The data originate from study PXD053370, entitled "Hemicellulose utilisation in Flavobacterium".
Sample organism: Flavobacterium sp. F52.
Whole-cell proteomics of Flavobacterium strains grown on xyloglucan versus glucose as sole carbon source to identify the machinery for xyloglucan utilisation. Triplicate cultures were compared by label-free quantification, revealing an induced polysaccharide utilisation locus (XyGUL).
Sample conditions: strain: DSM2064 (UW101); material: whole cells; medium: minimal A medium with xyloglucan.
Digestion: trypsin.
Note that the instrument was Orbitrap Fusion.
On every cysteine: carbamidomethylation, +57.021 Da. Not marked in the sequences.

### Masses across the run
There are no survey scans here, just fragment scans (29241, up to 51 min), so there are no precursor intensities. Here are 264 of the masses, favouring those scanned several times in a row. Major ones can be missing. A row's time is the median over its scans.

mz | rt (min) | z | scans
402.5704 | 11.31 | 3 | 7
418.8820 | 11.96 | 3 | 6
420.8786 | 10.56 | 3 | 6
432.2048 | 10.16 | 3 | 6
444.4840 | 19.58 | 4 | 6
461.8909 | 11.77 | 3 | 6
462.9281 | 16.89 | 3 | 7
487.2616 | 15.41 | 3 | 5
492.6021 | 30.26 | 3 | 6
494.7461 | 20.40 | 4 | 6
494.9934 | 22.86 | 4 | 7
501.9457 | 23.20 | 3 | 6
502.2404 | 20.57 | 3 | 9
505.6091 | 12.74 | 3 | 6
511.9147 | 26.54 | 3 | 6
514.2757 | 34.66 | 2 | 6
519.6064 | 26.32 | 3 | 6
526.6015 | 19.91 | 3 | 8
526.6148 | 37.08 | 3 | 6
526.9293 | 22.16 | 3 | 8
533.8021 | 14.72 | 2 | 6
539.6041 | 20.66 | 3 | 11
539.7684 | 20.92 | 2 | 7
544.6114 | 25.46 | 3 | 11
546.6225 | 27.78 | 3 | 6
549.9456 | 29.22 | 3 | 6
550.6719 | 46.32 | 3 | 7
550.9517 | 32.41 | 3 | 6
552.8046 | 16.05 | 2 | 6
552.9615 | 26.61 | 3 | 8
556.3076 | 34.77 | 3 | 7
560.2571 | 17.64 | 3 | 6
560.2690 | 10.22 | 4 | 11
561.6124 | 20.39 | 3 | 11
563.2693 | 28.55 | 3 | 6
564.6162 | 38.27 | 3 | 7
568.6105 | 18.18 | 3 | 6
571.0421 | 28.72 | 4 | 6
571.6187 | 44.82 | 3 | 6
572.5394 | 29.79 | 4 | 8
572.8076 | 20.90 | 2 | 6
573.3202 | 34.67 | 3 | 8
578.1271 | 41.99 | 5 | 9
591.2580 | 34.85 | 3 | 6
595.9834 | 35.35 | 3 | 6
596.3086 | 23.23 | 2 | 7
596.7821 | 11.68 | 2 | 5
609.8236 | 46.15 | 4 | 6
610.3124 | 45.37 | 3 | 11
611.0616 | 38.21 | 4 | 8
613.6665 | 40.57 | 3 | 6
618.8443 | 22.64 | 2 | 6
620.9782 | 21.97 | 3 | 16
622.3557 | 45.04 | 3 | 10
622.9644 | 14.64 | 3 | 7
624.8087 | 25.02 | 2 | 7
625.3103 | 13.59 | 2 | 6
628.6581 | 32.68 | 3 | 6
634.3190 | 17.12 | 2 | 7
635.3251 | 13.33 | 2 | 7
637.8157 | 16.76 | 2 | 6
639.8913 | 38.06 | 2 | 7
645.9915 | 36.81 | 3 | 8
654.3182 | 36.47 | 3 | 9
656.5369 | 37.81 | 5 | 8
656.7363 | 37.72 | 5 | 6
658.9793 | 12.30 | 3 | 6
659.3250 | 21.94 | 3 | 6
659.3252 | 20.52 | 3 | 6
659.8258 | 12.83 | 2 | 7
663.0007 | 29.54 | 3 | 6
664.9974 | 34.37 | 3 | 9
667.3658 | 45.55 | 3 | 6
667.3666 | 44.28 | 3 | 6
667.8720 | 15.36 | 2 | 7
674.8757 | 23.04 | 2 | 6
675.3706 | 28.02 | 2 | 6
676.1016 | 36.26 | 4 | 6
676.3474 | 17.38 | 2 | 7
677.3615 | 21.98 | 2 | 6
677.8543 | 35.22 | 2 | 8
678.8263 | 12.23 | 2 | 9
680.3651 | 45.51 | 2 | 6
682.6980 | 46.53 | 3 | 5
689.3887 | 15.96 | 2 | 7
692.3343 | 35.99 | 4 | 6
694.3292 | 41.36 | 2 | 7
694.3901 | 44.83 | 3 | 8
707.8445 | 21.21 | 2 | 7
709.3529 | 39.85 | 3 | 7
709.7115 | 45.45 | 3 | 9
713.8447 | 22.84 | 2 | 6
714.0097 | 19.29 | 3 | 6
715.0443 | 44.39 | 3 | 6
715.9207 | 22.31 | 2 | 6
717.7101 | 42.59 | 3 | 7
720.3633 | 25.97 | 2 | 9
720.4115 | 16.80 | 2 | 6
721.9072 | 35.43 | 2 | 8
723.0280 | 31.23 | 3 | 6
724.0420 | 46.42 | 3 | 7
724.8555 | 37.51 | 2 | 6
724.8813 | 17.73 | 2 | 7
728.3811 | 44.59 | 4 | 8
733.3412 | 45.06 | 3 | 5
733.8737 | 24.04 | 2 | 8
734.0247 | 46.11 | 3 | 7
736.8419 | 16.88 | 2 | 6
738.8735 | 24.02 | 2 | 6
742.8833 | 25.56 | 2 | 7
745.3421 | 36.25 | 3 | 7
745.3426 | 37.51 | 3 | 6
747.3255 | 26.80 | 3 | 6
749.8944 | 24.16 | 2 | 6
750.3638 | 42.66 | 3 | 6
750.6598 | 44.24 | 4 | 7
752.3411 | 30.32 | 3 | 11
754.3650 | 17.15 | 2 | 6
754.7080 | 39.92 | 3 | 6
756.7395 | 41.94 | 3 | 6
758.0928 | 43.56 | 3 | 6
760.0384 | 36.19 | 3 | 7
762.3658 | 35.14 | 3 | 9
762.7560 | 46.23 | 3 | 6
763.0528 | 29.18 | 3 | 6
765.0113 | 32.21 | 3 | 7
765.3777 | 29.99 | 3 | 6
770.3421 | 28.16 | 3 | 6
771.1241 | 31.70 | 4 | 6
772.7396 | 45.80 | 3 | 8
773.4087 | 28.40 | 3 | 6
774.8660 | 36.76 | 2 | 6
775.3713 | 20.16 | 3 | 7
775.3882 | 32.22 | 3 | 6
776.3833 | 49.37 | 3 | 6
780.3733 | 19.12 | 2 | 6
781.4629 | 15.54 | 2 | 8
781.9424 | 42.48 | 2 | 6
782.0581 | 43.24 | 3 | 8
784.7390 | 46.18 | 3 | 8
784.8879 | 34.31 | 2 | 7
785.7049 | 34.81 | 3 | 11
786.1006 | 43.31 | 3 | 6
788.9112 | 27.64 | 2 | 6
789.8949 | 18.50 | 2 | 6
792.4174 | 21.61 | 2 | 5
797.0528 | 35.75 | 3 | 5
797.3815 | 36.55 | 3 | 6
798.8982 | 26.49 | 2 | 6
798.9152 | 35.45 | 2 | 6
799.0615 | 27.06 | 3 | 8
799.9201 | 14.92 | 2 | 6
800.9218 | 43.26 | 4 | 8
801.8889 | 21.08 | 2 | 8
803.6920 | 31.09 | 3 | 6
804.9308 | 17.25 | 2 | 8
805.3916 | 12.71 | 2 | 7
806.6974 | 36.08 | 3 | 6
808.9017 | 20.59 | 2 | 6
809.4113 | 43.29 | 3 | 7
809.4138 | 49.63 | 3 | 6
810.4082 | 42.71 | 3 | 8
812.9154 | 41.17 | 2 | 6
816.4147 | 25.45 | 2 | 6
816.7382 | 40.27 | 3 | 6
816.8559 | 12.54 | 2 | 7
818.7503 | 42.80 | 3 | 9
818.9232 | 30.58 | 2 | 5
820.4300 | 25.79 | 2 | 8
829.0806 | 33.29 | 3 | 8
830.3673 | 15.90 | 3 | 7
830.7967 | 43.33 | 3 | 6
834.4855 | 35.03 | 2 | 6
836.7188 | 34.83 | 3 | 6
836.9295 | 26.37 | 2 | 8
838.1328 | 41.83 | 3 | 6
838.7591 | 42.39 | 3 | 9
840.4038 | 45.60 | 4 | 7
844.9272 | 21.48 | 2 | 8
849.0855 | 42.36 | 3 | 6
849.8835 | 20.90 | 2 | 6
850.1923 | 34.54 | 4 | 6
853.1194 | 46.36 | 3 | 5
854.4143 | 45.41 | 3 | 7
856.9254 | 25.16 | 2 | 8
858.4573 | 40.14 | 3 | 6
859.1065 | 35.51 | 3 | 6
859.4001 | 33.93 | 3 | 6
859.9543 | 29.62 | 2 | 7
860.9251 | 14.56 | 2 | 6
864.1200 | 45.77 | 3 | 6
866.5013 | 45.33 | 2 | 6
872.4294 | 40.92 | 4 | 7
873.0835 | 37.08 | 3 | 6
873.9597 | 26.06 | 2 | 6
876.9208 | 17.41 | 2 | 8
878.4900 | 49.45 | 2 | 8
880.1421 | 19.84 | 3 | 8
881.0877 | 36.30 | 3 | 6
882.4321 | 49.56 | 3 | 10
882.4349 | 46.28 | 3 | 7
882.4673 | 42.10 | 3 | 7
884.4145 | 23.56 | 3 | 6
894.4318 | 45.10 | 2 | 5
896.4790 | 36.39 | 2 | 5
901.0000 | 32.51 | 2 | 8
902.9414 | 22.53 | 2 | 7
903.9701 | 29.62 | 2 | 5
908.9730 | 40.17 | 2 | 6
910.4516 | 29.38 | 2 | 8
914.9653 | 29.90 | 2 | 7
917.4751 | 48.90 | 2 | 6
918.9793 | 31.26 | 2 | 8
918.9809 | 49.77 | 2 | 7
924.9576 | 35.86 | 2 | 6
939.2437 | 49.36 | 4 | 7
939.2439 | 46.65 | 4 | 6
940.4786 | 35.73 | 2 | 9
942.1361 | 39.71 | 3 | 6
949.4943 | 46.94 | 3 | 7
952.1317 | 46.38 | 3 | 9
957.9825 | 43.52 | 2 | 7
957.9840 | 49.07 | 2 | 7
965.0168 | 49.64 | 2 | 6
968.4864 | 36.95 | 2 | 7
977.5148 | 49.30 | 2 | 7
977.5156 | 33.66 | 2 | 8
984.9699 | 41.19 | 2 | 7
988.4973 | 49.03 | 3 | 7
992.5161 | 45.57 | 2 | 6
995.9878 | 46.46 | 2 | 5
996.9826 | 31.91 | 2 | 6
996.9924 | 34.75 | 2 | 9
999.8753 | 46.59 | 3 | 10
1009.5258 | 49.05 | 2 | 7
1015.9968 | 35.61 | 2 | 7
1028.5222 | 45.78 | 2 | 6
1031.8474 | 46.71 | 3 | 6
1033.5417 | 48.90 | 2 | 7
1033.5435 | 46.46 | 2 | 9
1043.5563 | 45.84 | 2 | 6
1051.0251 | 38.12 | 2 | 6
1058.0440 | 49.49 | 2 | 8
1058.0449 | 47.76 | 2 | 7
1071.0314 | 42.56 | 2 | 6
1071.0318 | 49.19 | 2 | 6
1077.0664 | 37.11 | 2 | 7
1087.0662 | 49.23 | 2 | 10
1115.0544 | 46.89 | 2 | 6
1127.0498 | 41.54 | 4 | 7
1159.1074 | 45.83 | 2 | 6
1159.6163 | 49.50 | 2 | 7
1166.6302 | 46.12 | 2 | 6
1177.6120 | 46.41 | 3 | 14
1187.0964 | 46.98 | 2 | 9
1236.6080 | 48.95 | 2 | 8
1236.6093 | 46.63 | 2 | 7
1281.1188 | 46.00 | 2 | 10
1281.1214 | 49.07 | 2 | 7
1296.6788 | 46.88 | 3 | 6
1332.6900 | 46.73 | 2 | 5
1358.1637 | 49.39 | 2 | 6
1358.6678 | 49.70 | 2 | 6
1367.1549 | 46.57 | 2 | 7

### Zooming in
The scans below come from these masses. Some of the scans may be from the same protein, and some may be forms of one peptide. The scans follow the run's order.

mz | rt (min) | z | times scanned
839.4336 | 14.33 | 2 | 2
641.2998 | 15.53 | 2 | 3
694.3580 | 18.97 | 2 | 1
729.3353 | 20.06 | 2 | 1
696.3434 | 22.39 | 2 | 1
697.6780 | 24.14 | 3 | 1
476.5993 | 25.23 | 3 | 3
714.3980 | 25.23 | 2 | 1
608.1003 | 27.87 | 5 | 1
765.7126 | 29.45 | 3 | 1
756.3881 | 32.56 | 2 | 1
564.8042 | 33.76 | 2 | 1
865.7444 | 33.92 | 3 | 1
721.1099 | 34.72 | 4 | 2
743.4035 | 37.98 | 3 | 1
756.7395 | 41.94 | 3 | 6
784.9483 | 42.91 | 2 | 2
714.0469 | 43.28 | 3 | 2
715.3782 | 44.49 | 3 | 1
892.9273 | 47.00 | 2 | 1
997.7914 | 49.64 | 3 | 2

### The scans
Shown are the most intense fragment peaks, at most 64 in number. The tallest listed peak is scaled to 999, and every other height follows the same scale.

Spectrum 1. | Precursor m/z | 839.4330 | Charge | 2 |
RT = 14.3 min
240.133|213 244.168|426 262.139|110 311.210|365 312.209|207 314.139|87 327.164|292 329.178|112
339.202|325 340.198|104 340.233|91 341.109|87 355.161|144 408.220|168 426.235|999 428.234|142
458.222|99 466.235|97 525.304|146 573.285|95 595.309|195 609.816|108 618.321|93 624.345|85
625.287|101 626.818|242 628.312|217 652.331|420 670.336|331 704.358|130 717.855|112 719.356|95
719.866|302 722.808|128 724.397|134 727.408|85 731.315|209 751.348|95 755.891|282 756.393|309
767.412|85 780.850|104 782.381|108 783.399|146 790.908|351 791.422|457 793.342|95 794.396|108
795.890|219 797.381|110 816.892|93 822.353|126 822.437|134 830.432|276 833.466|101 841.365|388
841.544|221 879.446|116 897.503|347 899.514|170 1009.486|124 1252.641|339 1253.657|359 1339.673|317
Sequences that fit: unassigned

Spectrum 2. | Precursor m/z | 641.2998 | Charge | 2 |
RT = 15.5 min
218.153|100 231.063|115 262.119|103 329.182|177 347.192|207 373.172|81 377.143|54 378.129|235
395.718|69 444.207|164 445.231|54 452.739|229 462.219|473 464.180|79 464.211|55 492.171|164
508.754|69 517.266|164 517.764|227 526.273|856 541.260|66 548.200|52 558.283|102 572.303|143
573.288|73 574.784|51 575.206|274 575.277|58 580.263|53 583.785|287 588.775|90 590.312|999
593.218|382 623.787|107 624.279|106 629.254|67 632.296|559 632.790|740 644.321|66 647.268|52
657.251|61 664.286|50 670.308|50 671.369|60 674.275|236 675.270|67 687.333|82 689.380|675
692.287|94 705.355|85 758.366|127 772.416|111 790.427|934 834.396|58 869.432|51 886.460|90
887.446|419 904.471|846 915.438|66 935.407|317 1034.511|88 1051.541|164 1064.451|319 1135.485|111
Sequences that fit:
1. DDFNTVKDEAK	confident
Fragment ions: b2 = 231.063 | int. FN = 262.119 | y3-H2O = 329.182 | y3 = 347.192 | int. KDE = 373.172 | int. DFN = 377.143 | b3 = 378.129 | y7 2+ = 395.718 | y4-H2O = 444.207 | y8 2+ = 452.739 | y4 = 462.219 | b4 = 492.171 | y9-H2O 2+ = 517.266 | y9-NH3 2+ = 517.764 | y9 2+ = 526.273 | y5-H2O = 572.303 | y5-NH3 = 573.288 | y10-H2O 2+ = 574.784 | b5-H2O = 575.206 | y10-NH3 2+ = 575.277 | y10 2+ = 583.785 | y5 = 590.312 | b5 = 593.218 | parent-H2O 2+ = 632.296 | parent-NH3 2+ = 632.790 | y6-H2O = 671.369 | b6-H2O = 674.275 | y6 = 689.380 | b6 = 692.287 | y7-H2O = 772.416 | y7 = 790.427 | y8-H2O = 886.460 | y8-NH3 = 887.446 | y8 = 904.471 | b8 = 935.407 | y9-NH3 = 1034.511 | y9 = 1051.541 | b9 = 1064.451 | b10 = 1135.485

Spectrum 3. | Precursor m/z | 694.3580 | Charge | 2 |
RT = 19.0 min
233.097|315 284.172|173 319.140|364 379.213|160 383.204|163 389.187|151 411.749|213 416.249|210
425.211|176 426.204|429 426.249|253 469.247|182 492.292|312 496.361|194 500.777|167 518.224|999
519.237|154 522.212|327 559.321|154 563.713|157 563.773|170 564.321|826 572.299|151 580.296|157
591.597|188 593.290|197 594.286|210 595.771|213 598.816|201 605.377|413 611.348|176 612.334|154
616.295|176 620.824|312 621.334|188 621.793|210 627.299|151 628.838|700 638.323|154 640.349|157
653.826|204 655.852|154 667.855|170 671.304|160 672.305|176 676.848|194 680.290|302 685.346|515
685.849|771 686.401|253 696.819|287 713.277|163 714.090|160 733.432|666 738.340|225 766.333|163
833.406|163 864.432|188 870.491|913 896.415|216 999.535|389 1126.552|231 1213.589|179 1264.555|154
Sequences that fit:
1. MEKEHQIFGIR	confident
Source protein: TrmH family tRNA/rRNA methyltransferase (BB050_02109, A0AAC9D093, Flavobacterium anhuiense)
Fragment ions: a2 = 233.097 | b5-H2O 2+ = 319.140 | b3 = 389.187 | y4 = 492.292 | b4 = 518.224 | y9 2+ = 564.321 | y5 = 605.377 | y10 2+ = 628.838 | parent-H2O 2+ = 685.346 | parent-NH3 2+ = 685.849 | y6 = 733.432 | b6-NH3 = 766.333 | y7 = 870.491 | b7 = 896.415 | y8 = 999.535 | b10 = 1213.589

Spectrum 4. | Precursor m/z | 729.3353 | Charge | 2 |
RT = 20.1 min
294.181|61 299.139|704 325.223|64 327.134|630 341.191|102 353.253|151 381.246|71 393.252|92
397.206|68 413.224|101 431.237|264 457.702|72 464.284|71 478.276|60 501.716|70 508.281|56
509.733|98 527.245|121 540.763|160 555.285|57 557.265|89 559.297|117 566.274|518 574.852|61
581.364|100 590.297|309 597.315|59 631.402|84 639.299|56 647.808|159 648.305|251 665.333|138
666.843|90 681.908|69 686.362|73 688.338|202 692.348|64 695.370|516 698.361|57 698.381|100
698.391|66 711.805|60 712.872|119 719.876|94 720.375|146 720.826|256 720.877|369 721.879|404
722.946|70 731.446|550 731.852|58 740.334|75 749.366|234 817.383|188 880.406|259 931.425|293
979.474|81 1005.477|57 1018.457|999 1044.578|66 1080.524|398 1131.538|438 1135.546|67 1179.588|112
Sequences that fit:
1. YYLSNEEQHFK	confident
Source protein: Uncharacterized protein (NU08_1020, A0A444W3A4, Flavobacterium anhuiense)
Fragment ions: y2 = 294.181 | a2 = 299.139 | b2 = 327.134 | y3 = 431.237 | y7-NH3 2+ = 457.702 | y8 2+ = 509.733 | b4 = 527.245 | y9-H2O 2+ = 557.265 | y4 = 559.297 | y9 2+ = 566.274 | y10-NH3 2+ = 639.299 | y10 2+ = 647.808 | y10 2+ isotope = 648.305 | y5 = 688.338 | parent-NH3 2+ = 720.826 | y6 = 817.383 | y7 = 931.425 | y8 = 1018.457 | y9 = 1131.538

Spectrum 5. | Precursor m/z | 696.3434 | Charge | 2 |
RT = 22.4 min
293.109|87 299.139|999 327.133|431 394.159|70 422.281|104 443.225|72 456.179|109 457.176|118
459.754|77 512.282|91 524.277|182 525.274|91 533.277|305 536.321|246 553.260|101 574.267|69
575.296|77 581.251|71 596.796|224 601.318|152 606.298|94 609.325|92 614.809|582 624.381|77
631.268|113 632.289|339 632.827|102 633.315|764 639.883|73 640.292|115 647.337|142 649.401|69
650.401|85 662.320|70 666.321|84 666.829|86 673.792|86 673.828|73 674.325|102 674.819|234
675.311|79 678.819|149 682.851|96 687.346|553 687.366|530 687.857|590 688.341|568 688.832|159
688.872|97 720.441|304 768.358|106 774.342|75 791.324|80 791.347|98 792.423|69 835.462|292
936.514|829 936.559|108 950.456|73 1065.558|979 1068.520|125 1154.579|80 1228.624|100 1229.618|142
Sequences that fit:
1. YYETDAINFKK	confident
Fragment ions: a2 = 299.139 | b2 = 327.133 | int. YET = 394.159 | y3 = 422.281 | b3 = 456.179 | y8-H2O 2+ = 459.754 | y9-H2O 2+ = 524.277 | y9 2+ = 533.277 | y4 = 536.321 | y10-NH3 2+ = 606.298 | y10 2+ = 614.809 | y5 = 649.401 | parent-H2O 2+ = 687.346 | y6 = 720.441 | y7 = 835.462 | y8 = 936.514 | y9 = 1065.558 | y10 = 1228.624 | y10 isotope = 1229.618

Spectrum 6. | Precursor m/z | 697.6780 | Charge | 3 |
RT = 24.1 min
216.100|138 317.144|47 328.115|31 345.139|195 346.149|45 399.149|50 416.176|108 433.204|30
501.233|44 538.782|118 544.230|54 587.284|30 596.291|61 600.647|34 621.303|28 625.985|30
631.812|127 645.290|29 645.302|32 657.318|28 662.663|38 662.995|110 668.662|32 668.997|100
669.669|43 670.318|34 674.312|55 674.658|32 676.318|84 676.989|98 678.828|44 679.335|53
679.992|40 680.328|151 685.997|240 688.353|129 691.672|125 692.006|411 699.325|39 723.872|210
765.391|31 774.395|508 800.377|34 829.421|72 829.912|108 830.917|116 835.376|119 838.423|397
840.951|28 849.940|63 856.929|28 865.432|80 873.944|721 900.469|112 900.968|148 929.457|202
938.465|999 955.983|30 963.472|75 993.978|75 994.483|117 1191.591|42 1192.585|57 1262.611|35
Sequences that fit:
1. SQEAQTALADLKDNSAATEK	confident
Fragment ions: b2 = 216.100 | a3 = 317.144 | b3-NH3 = 328.115 | b3 = 345.139 | b4-NH3 = 399.149 | b4 = 416.176 | y10 2+ = 538.782 | b5 = 544.230 | y11-H2O 2+ = 587.284 | y11 2+ = 596.291 | y12 2+ = 631.812 | y19 3+ = 668.662 | y13 2+ = 688.353 | parent-H2O 3+ = 691.672 | parent-NH3 3+ = 692.006 | y14 2+ = 723.872 | y15-H2O 2+ = 765.391 | y15 2+ = 774.395 | y16-NH3 2+ = 829.912 | y8 = 835.376 | y16 2+ = 838.423 | y17-NH3 2+ = 865.432 | y17 2+ = 873.944 | y18-H2O 2+ = 929.457 | y18 2+ = 938.465 | y9 = 963.472 | y19-NH3 2+ = 993.978 | y19-NH3 2+ isotope = 994.483 | y11 = 1191.591 | y11 isotope = 1192.585 | y12 = 1262.611

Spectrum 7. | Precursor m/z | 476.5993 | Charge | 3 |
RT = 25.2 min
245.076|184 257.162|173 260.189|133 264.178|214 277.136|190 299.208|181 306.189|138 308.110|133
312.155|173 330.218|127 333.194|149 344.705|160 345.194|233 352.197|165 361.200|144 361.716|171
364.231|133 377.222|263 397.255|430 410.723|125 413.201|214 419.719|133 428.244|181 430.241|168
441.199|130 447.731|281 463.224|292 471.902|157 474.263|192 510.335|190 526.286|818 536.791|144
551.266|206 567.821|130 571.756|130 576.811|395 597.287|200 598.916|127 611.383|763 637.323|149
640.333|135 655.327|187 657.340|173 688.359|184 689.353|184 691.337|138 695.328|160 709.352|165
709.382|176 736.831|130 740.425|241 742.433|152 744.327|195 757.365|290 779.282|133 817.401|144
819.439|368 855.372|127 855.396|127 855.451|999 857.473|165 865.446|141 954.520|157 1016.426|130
Sequences that fit:
1. FKTPVDETLHLK	confident
Source protein: Glutamate--tRNA ligase (gltX, A0ABY0LFA9, Flavobacterium anhuiense)
Fragment ions: int. PVD = 312.155 | int. TLH = 352.197 | y6-H2O 2+ = 361.716 | int. LHL = 364.231 | y3 = 397.255 | int. TPVD = 413.201 | y7-NH3 2+ = 419.719 | b4 = 474.263 | y4 = 510.335 | y9 2+ = 526.286 | y10 2+ = 576.811 | y5 = 611.383 | int. PVDETL = 655.327 | b6 = 688.359 | y6 = 740.425 | b7 = 817.401 | y7 = 855.451 | y8 = 954.520

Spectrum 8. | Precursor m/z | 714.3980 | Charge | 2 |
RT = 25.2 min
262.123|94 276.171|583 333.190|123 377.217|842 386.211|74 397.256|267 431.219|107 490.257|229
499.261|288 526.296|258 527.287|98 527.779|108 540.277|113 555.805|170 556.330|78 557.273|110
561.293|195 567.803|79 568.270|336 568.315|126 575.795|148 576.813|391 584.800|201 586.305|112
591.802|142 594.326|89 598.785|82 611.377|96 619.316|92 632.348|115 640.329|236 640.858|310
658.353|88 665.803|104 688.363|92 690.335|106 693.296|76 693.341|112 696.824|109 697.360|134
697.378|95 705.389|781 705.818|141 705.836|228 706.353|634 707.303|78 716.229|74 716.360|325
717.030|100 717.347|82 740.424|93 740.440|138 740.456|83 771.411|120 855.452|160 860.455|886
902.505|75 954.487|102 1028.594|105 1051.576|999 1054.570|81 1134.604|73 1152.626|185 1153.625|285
Same neutral mass as scan 7, at another charge and at about the same time. Recurring here: scan 7's b6, y3, y5, y6, y7, y9 2+ and y10 2+.
Sequences that fit:
1. FKTPVDETLHLK	confident
Source protein: Glutamate--tRNA ligase (gltX, A0ABY0LFA9, Flavobacterium anhuiense)
Fragment ions: b2 = 276.171 | b3 = 377.217 | y3 = 397.256 | y9 2+ = 526.296 | y10-H2O 2+ = 567.803 | b10-H2O 2+ = 575.795 | y10 2+ = 576.813 | b10 2+ = 584.800 | y5 = 611.377 | b11-H2O 2+ = 632.348 | y11 2+ = 640.858 | b6 = 688.363 | parent-H2O 2+ = 705.389 | y6 = 740.424 | y7 = 855.452 | y9 = 1051.576 | y10-H2O = 1134.604 | y10 = 1152.626

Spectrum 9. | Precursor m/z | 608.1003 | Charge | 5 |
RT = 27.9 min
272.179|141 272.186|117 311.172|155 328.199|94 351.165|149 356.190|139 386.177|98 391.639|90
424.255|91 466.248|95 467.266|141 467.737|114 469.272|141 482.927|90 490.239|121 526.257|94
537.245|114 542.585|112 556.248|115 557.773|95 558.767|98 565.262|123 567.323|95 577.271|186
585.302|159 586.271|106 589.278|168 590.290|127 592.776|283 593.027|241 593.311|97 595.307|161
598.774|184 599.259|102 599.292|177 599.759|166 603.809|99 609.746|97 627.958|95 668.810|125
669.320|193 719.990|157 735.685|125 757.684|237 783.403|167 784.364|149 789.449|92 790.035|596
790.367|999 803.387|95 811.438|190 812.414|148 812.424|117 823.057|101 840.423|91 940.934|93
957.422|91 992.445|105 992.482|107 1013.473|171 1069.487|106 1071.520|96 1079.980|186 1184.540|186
Sequences that fit:
1. IAGNITVPLYDDRPVNHEEGFNEAHTK	probable
Fragment ions: a4 = 328.199 | b4 = 356.190 | b5 = 469.272 | y5 = 585.302 | y18 3+ = 719.990 | y19 3+ = 757.684 | y20 3+ = 790.035 | y20 3+ isotope = 790.367 | y21 3+ = 823.057 | y20 2+ = 1184.540

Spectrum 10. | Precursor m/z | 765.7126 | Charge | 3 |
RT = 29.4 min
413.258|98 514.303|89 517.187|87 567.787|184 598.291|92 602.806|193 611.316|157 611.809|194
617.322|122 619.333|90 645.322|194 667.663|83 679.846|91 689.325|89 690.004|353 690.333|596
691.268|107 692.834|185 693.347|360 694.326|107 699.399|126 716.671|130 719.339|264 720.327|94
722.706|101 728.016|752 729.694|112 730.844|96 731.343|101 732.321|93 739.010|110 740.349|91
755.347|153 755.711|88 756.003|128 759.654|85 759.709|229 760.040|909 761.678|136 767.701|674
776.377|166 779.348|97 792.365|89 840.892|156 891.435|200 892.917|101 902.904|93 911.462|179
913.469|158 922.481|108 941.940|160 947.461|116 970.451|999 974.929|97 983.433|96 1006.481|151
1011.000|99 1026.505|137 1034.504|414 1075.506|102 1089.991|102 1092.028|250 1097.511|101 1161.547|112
Sequences that fit:
1. INKGTTEFDKSYFFNVQEK	confident
Fragment ions: b4 = 413.258 | b5 = 514.303 | b10 2+ = 567.787 | b11-NH3 2+ = 602.806 | b11 2+ = 611.316 | y5 = 617.322 | y10 2+ = 645.322 | y17 3+ = 690.004 | y17 3+ isotope = 690.333 | b12 2+ = 692.834 | y11-NH3 2+ = 694.326 | y18 3+ = 728.016 | parent-H2O 3+ = 759.709 | parent-NH3 3+ = 760.040 | y12 2+ = 776.377 | y13 2+ = 840.892 | y14 2+ = 891.435 | y7 = 911.462 | y15 2+ = 941.940 | y16 2+ = 970.451 | b9 = 1006.481 | y17 2+ = 1034.504 | y9 = 1161.547

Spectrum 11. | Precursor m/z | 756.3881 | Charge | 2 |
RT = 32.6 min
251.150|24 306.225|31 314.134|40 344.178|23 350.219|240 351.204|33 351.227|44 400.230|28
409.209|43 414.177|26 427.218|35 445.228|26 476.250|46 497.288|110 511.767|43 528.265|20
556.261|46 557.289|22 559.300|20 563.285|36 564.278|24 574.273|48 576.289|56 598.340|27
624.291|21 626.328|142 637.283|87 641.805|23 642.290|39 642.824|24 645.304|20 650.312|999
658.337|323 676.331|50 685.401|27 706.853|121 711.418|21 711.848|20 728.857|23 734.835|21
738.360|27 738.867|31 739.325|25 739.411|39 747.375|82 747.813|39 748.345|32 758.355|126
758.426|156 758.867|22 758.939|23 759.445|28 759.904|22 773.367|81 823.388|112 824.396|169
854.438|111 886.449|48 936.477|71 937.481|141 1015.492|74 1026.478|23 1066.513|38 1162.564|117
Sequences that fit:
1. VIHFEIDPAEVDK	confident
Fragment ions: int. IH = 251.150 | y3-NH3 = 344.178 | b3 = 350.219 | int. HFE = 414.177 | b8 2+ = 476.250 | b4 = 497.288 | b9 2+ = 511.767 | b10 2+ = 576.289 | b5 = 626.328 | y11-NH3 2+ = 641.805 | y11 2+ = 650.312 | y6 = 658.337 | y12 2+ = 706.853 | a6 = 711.418 | b6 = 739.411 | y7 = 773.367 | b7 = 854.438 | y8 = 886.449 | y9 = 1015.492 | y10 = 1162.564
Further peaks fit a co-eluting peptide: ETTLEIFNTQDAK (2+, m/z 755.37): b4 = 445.228 | b5 = 574.273 | y7 = 823.388 | y8 = 936.477

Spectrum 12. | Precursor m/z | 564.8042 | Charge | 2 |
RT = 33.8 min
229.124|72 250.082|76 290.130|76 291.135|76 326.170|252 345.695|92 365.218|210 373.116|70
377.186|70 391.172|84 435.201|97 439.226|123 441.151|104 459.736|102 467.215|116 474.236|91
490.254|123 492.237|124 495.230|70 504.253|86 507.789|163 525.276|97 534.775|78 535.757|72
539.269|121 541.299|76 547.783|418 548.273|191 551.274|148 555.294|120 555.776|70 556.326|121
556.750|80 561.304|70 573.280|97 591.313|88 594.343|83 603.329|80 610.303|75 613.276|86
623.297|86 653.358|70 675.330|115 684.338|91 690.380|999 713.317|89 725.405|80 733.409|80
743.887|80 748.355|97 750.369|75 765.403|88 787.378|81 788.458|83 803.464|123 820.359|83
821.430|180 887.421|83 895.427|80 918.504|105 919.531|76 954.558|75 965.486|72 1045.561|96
Sequences that fit:
1. NPNLPLDFAK	probable
Fragment ions: int. PLD = 326.170 | y6 2+ = 345.695 | y3 = 365.218 | b4 = 439.226 | y9 2+ = 507.789 | y6 = 690.380 | y7 = 803.464 | b9-NH3 = 965.486

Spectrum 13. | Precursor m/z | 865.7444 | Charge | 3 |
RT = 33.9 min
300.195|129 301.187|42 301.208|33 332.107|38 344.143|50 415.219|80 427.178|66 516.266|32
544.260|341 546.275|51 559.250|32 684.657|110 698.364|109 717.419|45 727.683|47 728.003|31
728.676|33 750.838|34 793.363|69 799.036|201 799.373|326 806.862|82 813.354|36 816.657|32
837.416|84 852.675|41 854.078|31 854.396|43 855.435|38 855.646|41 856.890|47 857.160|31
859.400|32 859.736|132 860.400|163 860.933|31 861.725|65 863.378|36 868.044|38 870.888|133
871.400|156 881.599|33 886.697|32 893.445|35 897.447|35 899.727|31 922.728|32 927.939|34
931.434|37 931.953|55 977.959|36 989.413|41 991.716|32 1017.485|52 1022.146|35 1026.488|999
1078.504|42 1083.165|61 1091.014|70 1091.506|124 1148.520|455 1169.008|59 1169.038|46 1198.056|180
Sequences that fit:
1. SLVDEPTIQDEEEHQEGVINWK	probable
Fragment ions: b3 = 300.195 | int. VDE = 344.143 | b4 = 415.219 | a5 = 516.266 | b5 = 544.260 | y20 3+ = 799.036 | y20 3+ isotope = 799.373 | y13 2+ = 806.862 | b8 = 855.435 | parent-H2O 3+ = 859.736 | y14 2+ = 870.888 | y16 2+ = 977.959 | y17-H2O 2+ = 1017.485 | y17 2+ = 1026.488 | y18 2+ = 1091.014 | y19 2+ = 1148.520 | y20 2+ = 1198.056

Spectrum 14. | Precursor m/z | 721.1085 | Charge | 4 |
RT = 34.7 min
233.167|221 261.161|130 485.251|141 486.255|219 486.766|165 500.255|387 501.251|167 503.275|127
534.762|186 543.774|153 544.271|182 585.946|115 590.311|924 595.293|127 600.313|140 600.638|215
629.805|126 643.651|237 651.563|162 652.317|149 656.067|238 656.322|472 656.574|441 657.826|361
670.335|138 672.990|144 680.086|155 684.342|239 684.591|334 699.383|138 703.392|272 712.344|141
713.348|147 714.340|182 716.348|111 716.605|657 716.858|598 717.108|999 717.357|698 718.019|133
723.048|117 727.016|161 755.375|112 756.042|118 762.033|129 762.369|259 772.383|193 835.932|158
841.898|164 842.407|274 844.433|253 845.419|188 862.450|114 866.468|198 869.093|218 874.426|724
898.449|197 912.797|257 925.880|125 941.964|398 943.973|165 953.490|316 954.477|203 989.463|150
Sequences that fit:
1. FLSHITYHSLDIDKEESYLSLNEK	confident
Fragment ions: a2 = 233.167 | b2 = 261.161 | b4 = 485.251 | y4-NH3 = 486.255 | b8 2+ = 500.255 | y4 = 503.275 | b9-H2O 2+ = 534.762 | b9 2+ = 543.774 | b9 2+ isotope = 544.271 | y5 = 590.311 | b10 2+ = 600.313 | b15 3+ = 600.638 | b16 3+ = 643.651 | b11 2+ = 657.826 | y11 2+ = 670.335 | y23 4+ = 684.342 | y23 4+ isotope = 684.591 | b6 = 699.383 | y6 = 703.392 | parent-H2O 4+ = 716.605 | parent-NH3 4+ = 716.858 | parent-NH3 4+ isotope = 717.108 | parent-NH3 4+ 2nd isotope = 717.357 | b18 3+ = 727.016 | y19 3+ = 762.033 | y19 3+ isotope = 762.369 | b14 2+ = 835.932 | y14 2+ = 841.898 | y14 2+ isotope = 842.407 | b7-H2O = 844.433 | y21 3+ = 845.419 | b7 = 862.450 | y7 = 866.468 | y22 3+ = 874.426 | y15 2+ = 898.449 | y16 2+ = 941.964 | y8 = 953.490

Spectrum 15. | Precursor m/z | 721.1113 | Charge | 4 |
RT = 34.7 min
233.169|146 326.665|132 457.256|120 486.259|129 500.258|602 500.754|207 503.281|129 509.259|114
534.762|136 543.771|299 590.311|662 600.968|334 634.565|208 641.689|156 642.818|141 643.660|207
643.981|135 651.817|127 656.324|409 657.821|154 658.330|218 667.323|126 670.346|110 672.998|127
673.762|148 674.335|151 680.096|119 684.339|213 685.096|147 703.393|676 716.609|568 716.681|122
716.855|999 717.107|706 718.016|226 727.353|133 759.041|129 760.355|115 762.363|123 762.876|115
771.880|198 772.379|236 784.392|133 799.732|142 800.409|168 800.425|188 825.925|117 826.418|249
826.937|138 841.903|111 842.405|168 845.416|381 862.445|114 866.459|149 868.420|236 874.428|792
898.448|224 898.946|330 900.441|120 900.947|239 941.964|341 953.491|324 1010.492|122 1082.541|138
Same precursor as scan 14 and at about the same time. The peaks in common include scan 14's y8, y11 2+, y14 2+, y15 2+, y16 2+, y21 3+, y22 3+ and y23 4+.
Sequences that fit:
1. FLSHITYHSLDIDKEESYLSLNEK	confident
Fragment ions: y4-NH3 = 486.259 | b8 2+ = 500.258 | y4 = 503.281 | b9-H2O 2+ = 534.762 | b9 2+ = 543.771 | y5 = 590.311 | b11 2+ = 657.821 | y11 2+ = 670.346 | y23 4+ = 684.339 | y6 = 703.393 | parent-H2O 4+ = 716.609 | parent-NH3 4+ = 716.855 | parent-NH3 4+ isotope = 717.107 | b13-H2O 2+ = 762.876 | b13 2+ = 771.880 | b13 2+ isotope = 772.379 | y13 2+ = 784.392 | y20 3+ = 799.732 | y14 2+ = 841.903 | y14 2+ isotope = 842.405 | y21 3+ = 845.416 | b7 = 862.445 | y7 = 866.459 | y22 3+ = 874.428 | y15 2+ = 898.448 | y15 2+ isotope = 898.946 | b15 2+ = 900.441 | b15 2+ isotope = 900.947 | y16 2+ = 941.964 | y8 = 953.491 | y17 2+ = 1010.492 | y9 = 1082.541

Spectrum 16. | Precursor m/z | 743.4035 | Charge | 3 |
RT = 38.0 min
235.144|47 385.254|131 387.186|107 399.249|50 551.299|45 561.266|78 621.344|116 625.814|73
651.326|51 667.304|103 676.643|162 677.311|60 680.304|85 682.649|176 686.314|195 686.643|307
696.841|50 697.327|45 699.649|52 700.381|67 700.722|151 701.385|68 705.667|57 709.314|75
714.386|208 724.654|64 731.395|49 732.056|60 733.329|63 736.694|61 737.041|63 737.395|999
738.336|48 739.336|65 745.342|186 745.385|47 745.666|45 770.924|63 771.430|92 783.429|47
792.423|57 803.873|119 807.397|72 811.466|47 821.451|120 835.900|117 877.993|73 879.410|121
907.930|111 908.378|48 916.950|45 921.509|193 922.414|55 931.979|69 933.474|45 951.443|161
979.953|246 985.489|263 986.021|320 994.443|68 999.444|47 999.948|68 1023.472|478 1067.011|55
Sequences that fit:
1. EKESLTLWITDDANKVPIR	confident
Fragment ions: y3 = 385.254 | b3 = 387.186 | y7 2+ = 399.249 | y11 2+ = 621.344 | y18 3+ = 700.381 | y12 2+ = 714.386 | parent-H2O 3+ = 737.395 | y13 2+ = 770.924 | y13 2+ isotope = 771.430 | b7-H2O = 783.429 | y14 2+ = 821.451 | y15 2+ = 877.993 | y16 2+ = 921.509 | y17 2+ = 986.021

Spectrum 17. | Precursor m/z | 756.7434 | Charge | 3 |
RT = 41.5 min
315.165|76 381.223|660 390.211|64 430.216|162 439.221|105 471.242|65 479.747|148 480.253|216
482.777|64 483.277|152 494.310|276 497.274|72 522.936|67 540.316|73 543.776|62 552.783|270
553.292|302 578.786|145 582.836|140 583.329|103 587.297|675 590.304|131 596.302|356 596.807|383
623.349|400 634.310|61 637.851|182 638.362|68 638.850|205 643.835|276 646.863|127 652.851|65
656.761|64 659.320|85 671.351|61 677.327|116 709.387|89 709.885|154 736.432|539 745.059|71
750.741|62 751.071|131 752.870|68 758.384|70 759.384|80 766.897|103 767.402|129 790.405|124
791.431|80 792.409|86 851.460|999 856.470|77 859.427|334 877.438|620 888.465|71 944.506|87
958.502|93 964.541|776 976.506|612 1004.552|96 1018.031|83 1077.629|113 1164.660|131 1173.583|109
Sequences that fit:
1. KFNAESLSVQSLLDLEIPHK	confident
Source protein: Thiamine biosynthesis protein ThiS (NU08_3774, A0A444VU71, Flavobacterium anhuiense)
Fragment ions: int. SVQ = 315.165 | y3 = 381.223 | b3 = 390.211 | b8-H2O 2+ = 430.216 | b8 2+ = 439.221 | int. LDLE = 471.242 | b9-H2O 2+ = 479.747 | b9-NH3 2+ = 480.253 | y8 2+ = 482.777 | y4 = 494.310 | b10-H2O 2+ = 543.776 | b10 2+ = 552.783 | y10 2+ = 582.836 | b11-H2O 2+ = 587.297 | b11 2+ = 596.302 | b11 2+ isotope = 596.807 | y5 = 623.349 | y11-H2O 2+ = 637.851 | b12-H2O 2+ = 643.835 | y11 2+ = 646.863 | b12 2+ = 652.851 | b6-H2O = 659.320 | b6 = 677.327 | b13 2+ = 709.387 | b13 2+ isotope = 709.885 | y6 = 736.432 | parent-H2O 3+ = 750.741 | parent-NH3 3+ = 751.071 | b14-NH3 2+ = 758.384 | b14 2+ = 766.897 | b14 2+ isotope = 767.402 | b7 = 790.405 | y7 = 851.460 | b8-H2O = 859.427 | b8 = 877.438 | b17 2+ = 944.506 | b9-H2O = 958.502 | y8 = 964.541 | b9 = 976.506 | y9 = 1077.629 | y10 = 1164.660 | b11-H2O = 1173.583

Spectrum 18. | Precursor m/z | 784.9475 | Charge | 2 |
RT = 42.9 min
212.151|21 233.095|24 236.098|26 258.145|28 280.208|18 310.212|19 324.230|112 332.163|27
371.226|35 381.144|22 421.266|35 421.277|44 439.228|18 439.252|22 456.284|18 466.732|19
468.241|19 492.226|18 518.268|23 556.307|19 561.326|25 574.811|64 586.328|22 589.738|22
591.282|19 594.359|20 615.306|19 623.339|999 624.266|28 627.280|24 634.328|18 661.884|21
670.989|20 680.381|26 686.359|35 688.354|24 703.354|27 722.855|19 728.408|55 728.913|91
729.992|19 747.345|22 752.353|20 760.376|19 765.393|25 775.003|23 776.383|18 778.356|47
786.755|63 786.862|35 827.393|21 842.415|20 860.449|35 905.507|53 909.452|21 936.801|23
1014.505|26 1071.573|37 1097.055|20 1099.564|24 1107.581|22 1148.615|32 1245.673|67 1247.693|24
Sequences that fit:
1. LPLPPFTLETAIEK	probable
Fragment ions: y2-H2O = 258.145 | b3 = 324.230 | y3-H2O = 371.226 | b4 = 421.277 | y5 = 561.326 | y10 2+ = 574.811 | y11 2+ = 623.339 | y13 2+ = 728.408 | y13 2+ isotope = 728.913 | y10 = 1148.615 | y11 = 1245.673

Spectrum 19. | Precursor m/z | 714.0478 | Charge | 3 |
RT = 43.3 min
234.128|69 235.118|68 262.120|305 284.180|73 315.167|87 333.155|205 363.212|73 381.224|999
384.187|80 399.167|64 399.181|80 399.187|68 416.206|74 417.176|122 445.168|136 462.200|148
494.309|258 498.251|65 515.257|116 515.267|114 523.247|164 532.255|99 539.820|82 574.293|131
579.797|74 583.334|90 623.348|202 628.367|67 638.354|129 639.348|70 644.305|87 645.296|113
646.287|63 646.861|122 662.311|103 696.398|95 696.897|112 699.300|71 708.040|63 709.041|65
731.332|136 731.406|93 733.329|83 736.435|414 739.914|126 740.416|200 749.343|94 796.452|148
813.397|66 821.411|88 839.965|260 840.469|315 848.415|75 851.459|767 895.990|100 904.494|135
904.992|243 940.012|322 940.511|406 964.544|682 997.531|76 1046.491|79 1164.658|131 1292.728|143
Against scan 17, the neutral mass is about 128.09 Da lighter. Recurring here: scan 17's y3, y4, y5, y6, y7, y8, y10 and y11 2+. Moved by the same mass: that scan's b3 to 262.120 (b2 here), b7 to 662.311 (b6 here), b8 to 749.343 (b7 here), b9 to 848.415 (b8 here).
Sequences that fit:
1. FNAESLSVQSLLDLEIPHK	confident
Source protein: Thiamine biosynthesis protein ThiS (NU08_3774, A0A444VU71, Flavobacterium anhuiense)
Fragment ions: a2 = 234.128 | int. PH = 235.118 | b2 = 262.120 | int. SVQ = 315.167 | b3 = 333.155 | y3-H2O = 363.212 | y3 = 381.224 | b4-NH3 = 445.168 | b4 = 462.200 | y4 = 494.309 | y5 = 623.348 | y11-NH3 2+ = 638.354 | b6-H2O = 644.305 | b6-NH3 = 645.296 | y11 2+ = 646.861 | b6 = 662.311 | y12 2+ = 696.398 | y12 2+ isotope = 696.897 | parent-H2O 3+ = 708.040 | b7-H2O = 731.332 | y13-NH3 2+ = 731.406 | y6 = 736.435 | y13 2+ = 739.914 | y13 2+ isotope = 740.416 | b7 = 749.343 | y14 2+ = 796.452 | y15 2+ = 839.965 | y15 2+ isotope = 840.469 | b8 = 848.415 | y7 = 851.459 | y16-NH3 2+ = 895.990 | y16 2+ = 904.494 | y16 2+ isotope = 904.992 | y17 2+ = 940.012 | y17 2+ isotope = 940.511 | y8 = 964.544 | b18 2+ = 997.531 | b10-NH3 = 1046.491 | y10 = 1164.658 | y11 = 1292.728

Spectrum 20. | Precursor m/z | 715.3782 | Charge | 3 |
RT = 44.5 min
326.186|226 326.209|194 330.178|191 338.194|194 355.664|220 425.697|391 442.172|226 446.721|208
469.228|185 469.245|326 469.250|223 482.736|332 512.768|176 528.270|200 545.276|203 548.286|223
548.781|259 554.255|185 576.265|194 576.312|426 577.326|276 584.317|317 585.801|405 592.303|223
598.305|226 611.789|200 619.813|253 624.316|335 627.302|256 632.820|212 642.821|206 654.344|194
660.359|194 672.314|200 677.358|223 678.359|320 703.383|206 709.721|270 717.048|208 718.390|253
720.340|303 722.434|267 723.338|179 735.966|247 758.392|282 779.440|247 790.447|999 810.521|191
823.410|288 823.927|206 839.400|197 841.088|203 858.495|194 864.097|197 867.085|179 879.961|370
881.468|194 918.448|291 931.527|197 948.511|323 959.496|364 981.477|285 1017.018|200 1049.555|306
Sequences that fit: no reliable match
Seems to contain ions of: TAHPM(ox)GVLSALTSALTAFNPK (3+, m/z 715.04): y5 = 576.312 | y6 = 677.358 | y7 = 790.447 | b8 = 823.410 | y9 = 948.511 | b10 = 981.477 | y10 = 1049.555

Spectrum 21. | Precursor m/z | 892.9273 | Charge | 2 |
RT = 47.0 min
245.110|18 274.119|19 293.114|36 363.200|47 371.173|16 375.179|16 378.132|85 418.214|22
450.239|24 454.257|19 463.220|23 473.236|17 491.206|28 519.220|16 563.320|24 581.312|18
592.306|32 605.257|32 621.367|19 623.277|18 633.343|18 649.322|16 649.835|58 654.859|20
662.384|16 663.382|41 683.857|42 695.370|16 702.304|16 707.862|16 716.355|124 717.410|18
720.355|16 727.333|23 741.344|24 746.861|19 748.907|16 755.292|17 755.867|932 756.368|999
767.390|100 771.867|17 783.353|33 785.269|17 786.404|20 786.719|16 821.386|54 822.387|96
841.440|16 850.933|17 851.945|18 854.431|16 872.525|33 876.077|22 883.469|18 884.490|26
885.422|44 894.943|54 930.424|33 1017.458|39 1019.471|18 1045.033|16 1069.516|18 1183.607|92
Sequences that fit: unknown
Seems to contain ions of: AAMPPLWSFGFWMSR (2+, m/z 892.43): b4 = 371.173 | b6 = 581.312 | b7 = 767.390 | y7 = 930.424 | y8 = 1017.458

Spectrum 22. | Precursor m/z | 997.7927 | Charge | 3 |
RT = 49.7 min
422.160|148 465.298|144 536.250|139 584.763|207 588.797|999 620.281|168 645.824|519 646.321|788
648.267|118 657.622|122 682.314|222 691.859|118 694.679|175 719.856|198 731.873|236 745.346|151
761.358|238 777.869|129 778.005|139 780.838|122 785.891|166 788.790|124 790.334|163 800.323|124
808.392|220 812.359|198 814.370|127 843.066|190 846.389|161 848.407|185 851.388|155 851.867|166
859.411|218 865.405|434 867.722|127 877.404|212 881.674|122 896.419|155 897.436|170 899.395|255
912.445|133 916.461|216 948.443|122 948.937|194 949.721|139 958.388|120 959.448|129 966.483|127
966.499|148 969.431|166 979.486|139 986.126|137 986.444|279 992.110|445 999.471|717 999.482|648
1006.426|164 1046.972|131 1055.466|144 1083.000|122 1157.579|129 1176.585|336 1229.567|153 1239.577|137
Sequences that fit:
1. NSYGIFESAGAAAAEDFNPTLGDNDFGIK	probable
Fragment ions: b4 = 422.160 | y11 2+ = 588.797 | y12 2+ = 645.824 | y12 2+ isotope = 646.321 | b6 = 682.314 | y7 = 808.392 | y8 = 865.405 | b9 = 969.431 | parent-NH3 3+ = 992.110 | y11 = 1176.585 | b13 = 1239.577

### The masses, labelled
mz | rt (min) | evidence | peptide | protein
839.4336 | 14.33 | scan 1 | no label | -
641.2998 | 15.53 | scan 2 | DDFNTVKDEAK | -
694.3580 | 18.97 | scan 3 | MEKEHQIFGIR | TrmH family tRNA/rRNA methyltransferase (A0AAC9D093)
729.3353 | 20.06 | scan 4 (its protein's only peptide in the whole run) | YYLSNEEQHFK | Uncharacterized protein (A0A444W3A4) (rests on one peptide)
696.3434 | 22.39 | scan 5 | YYETDAINFKK | -
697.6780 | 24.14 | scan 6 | SQEAQTALADLKDNSAATEK | -
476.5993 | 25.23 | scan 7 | FKTPVDETLHLK | gltX
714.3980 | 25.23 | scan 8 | FKTPVDETLHLK | gltX
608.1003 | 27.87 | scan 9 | IAGNITVPLYDDRPVNHEEGFNEAHTK | -
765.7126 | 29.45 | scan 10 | INKGTTEFDKSYFFNVQEK | -
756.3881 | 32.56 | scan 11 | VIHFEIDPAEVDK | -
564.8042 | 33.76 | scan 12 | NPNLPLDFAK | -
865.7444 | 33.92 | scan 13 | SLVDEPTIQDEEEHQEGVINWK | -
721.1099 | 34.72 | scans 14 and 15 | FLSHITYHSLDIDKEESYLSLNEK | -
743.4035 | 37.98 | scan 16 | EKESLTLWITDDANKVPIR | -
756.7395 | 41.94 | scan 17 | KFNAESLSVQSLLDLEIPHK | Thiamine biosynthesis protein ThiS (A0A444VU71)
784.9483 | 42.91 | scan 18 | LPLPPFTLETAIEK | -
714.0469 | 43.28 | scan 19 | FNAESLSVQSLLDLEIPHK | Thiamine biosynthesis protein ThiS (A0A444VU71)
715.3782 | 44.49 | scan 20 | no label | -
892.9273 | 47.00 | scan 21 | no label | -
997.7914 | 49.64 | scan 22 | NSYGIFESAGAAAAEDFNPTLGDNDFGIK | -

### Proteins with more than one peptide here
- Scans 17 and 19: 2 peptides of Thiamine biosynthesis protein ThiS (NU08_3774, A0A444VU71, Flavobacterium anhuiense). These scans cover residues 11-30 of its 68 residues.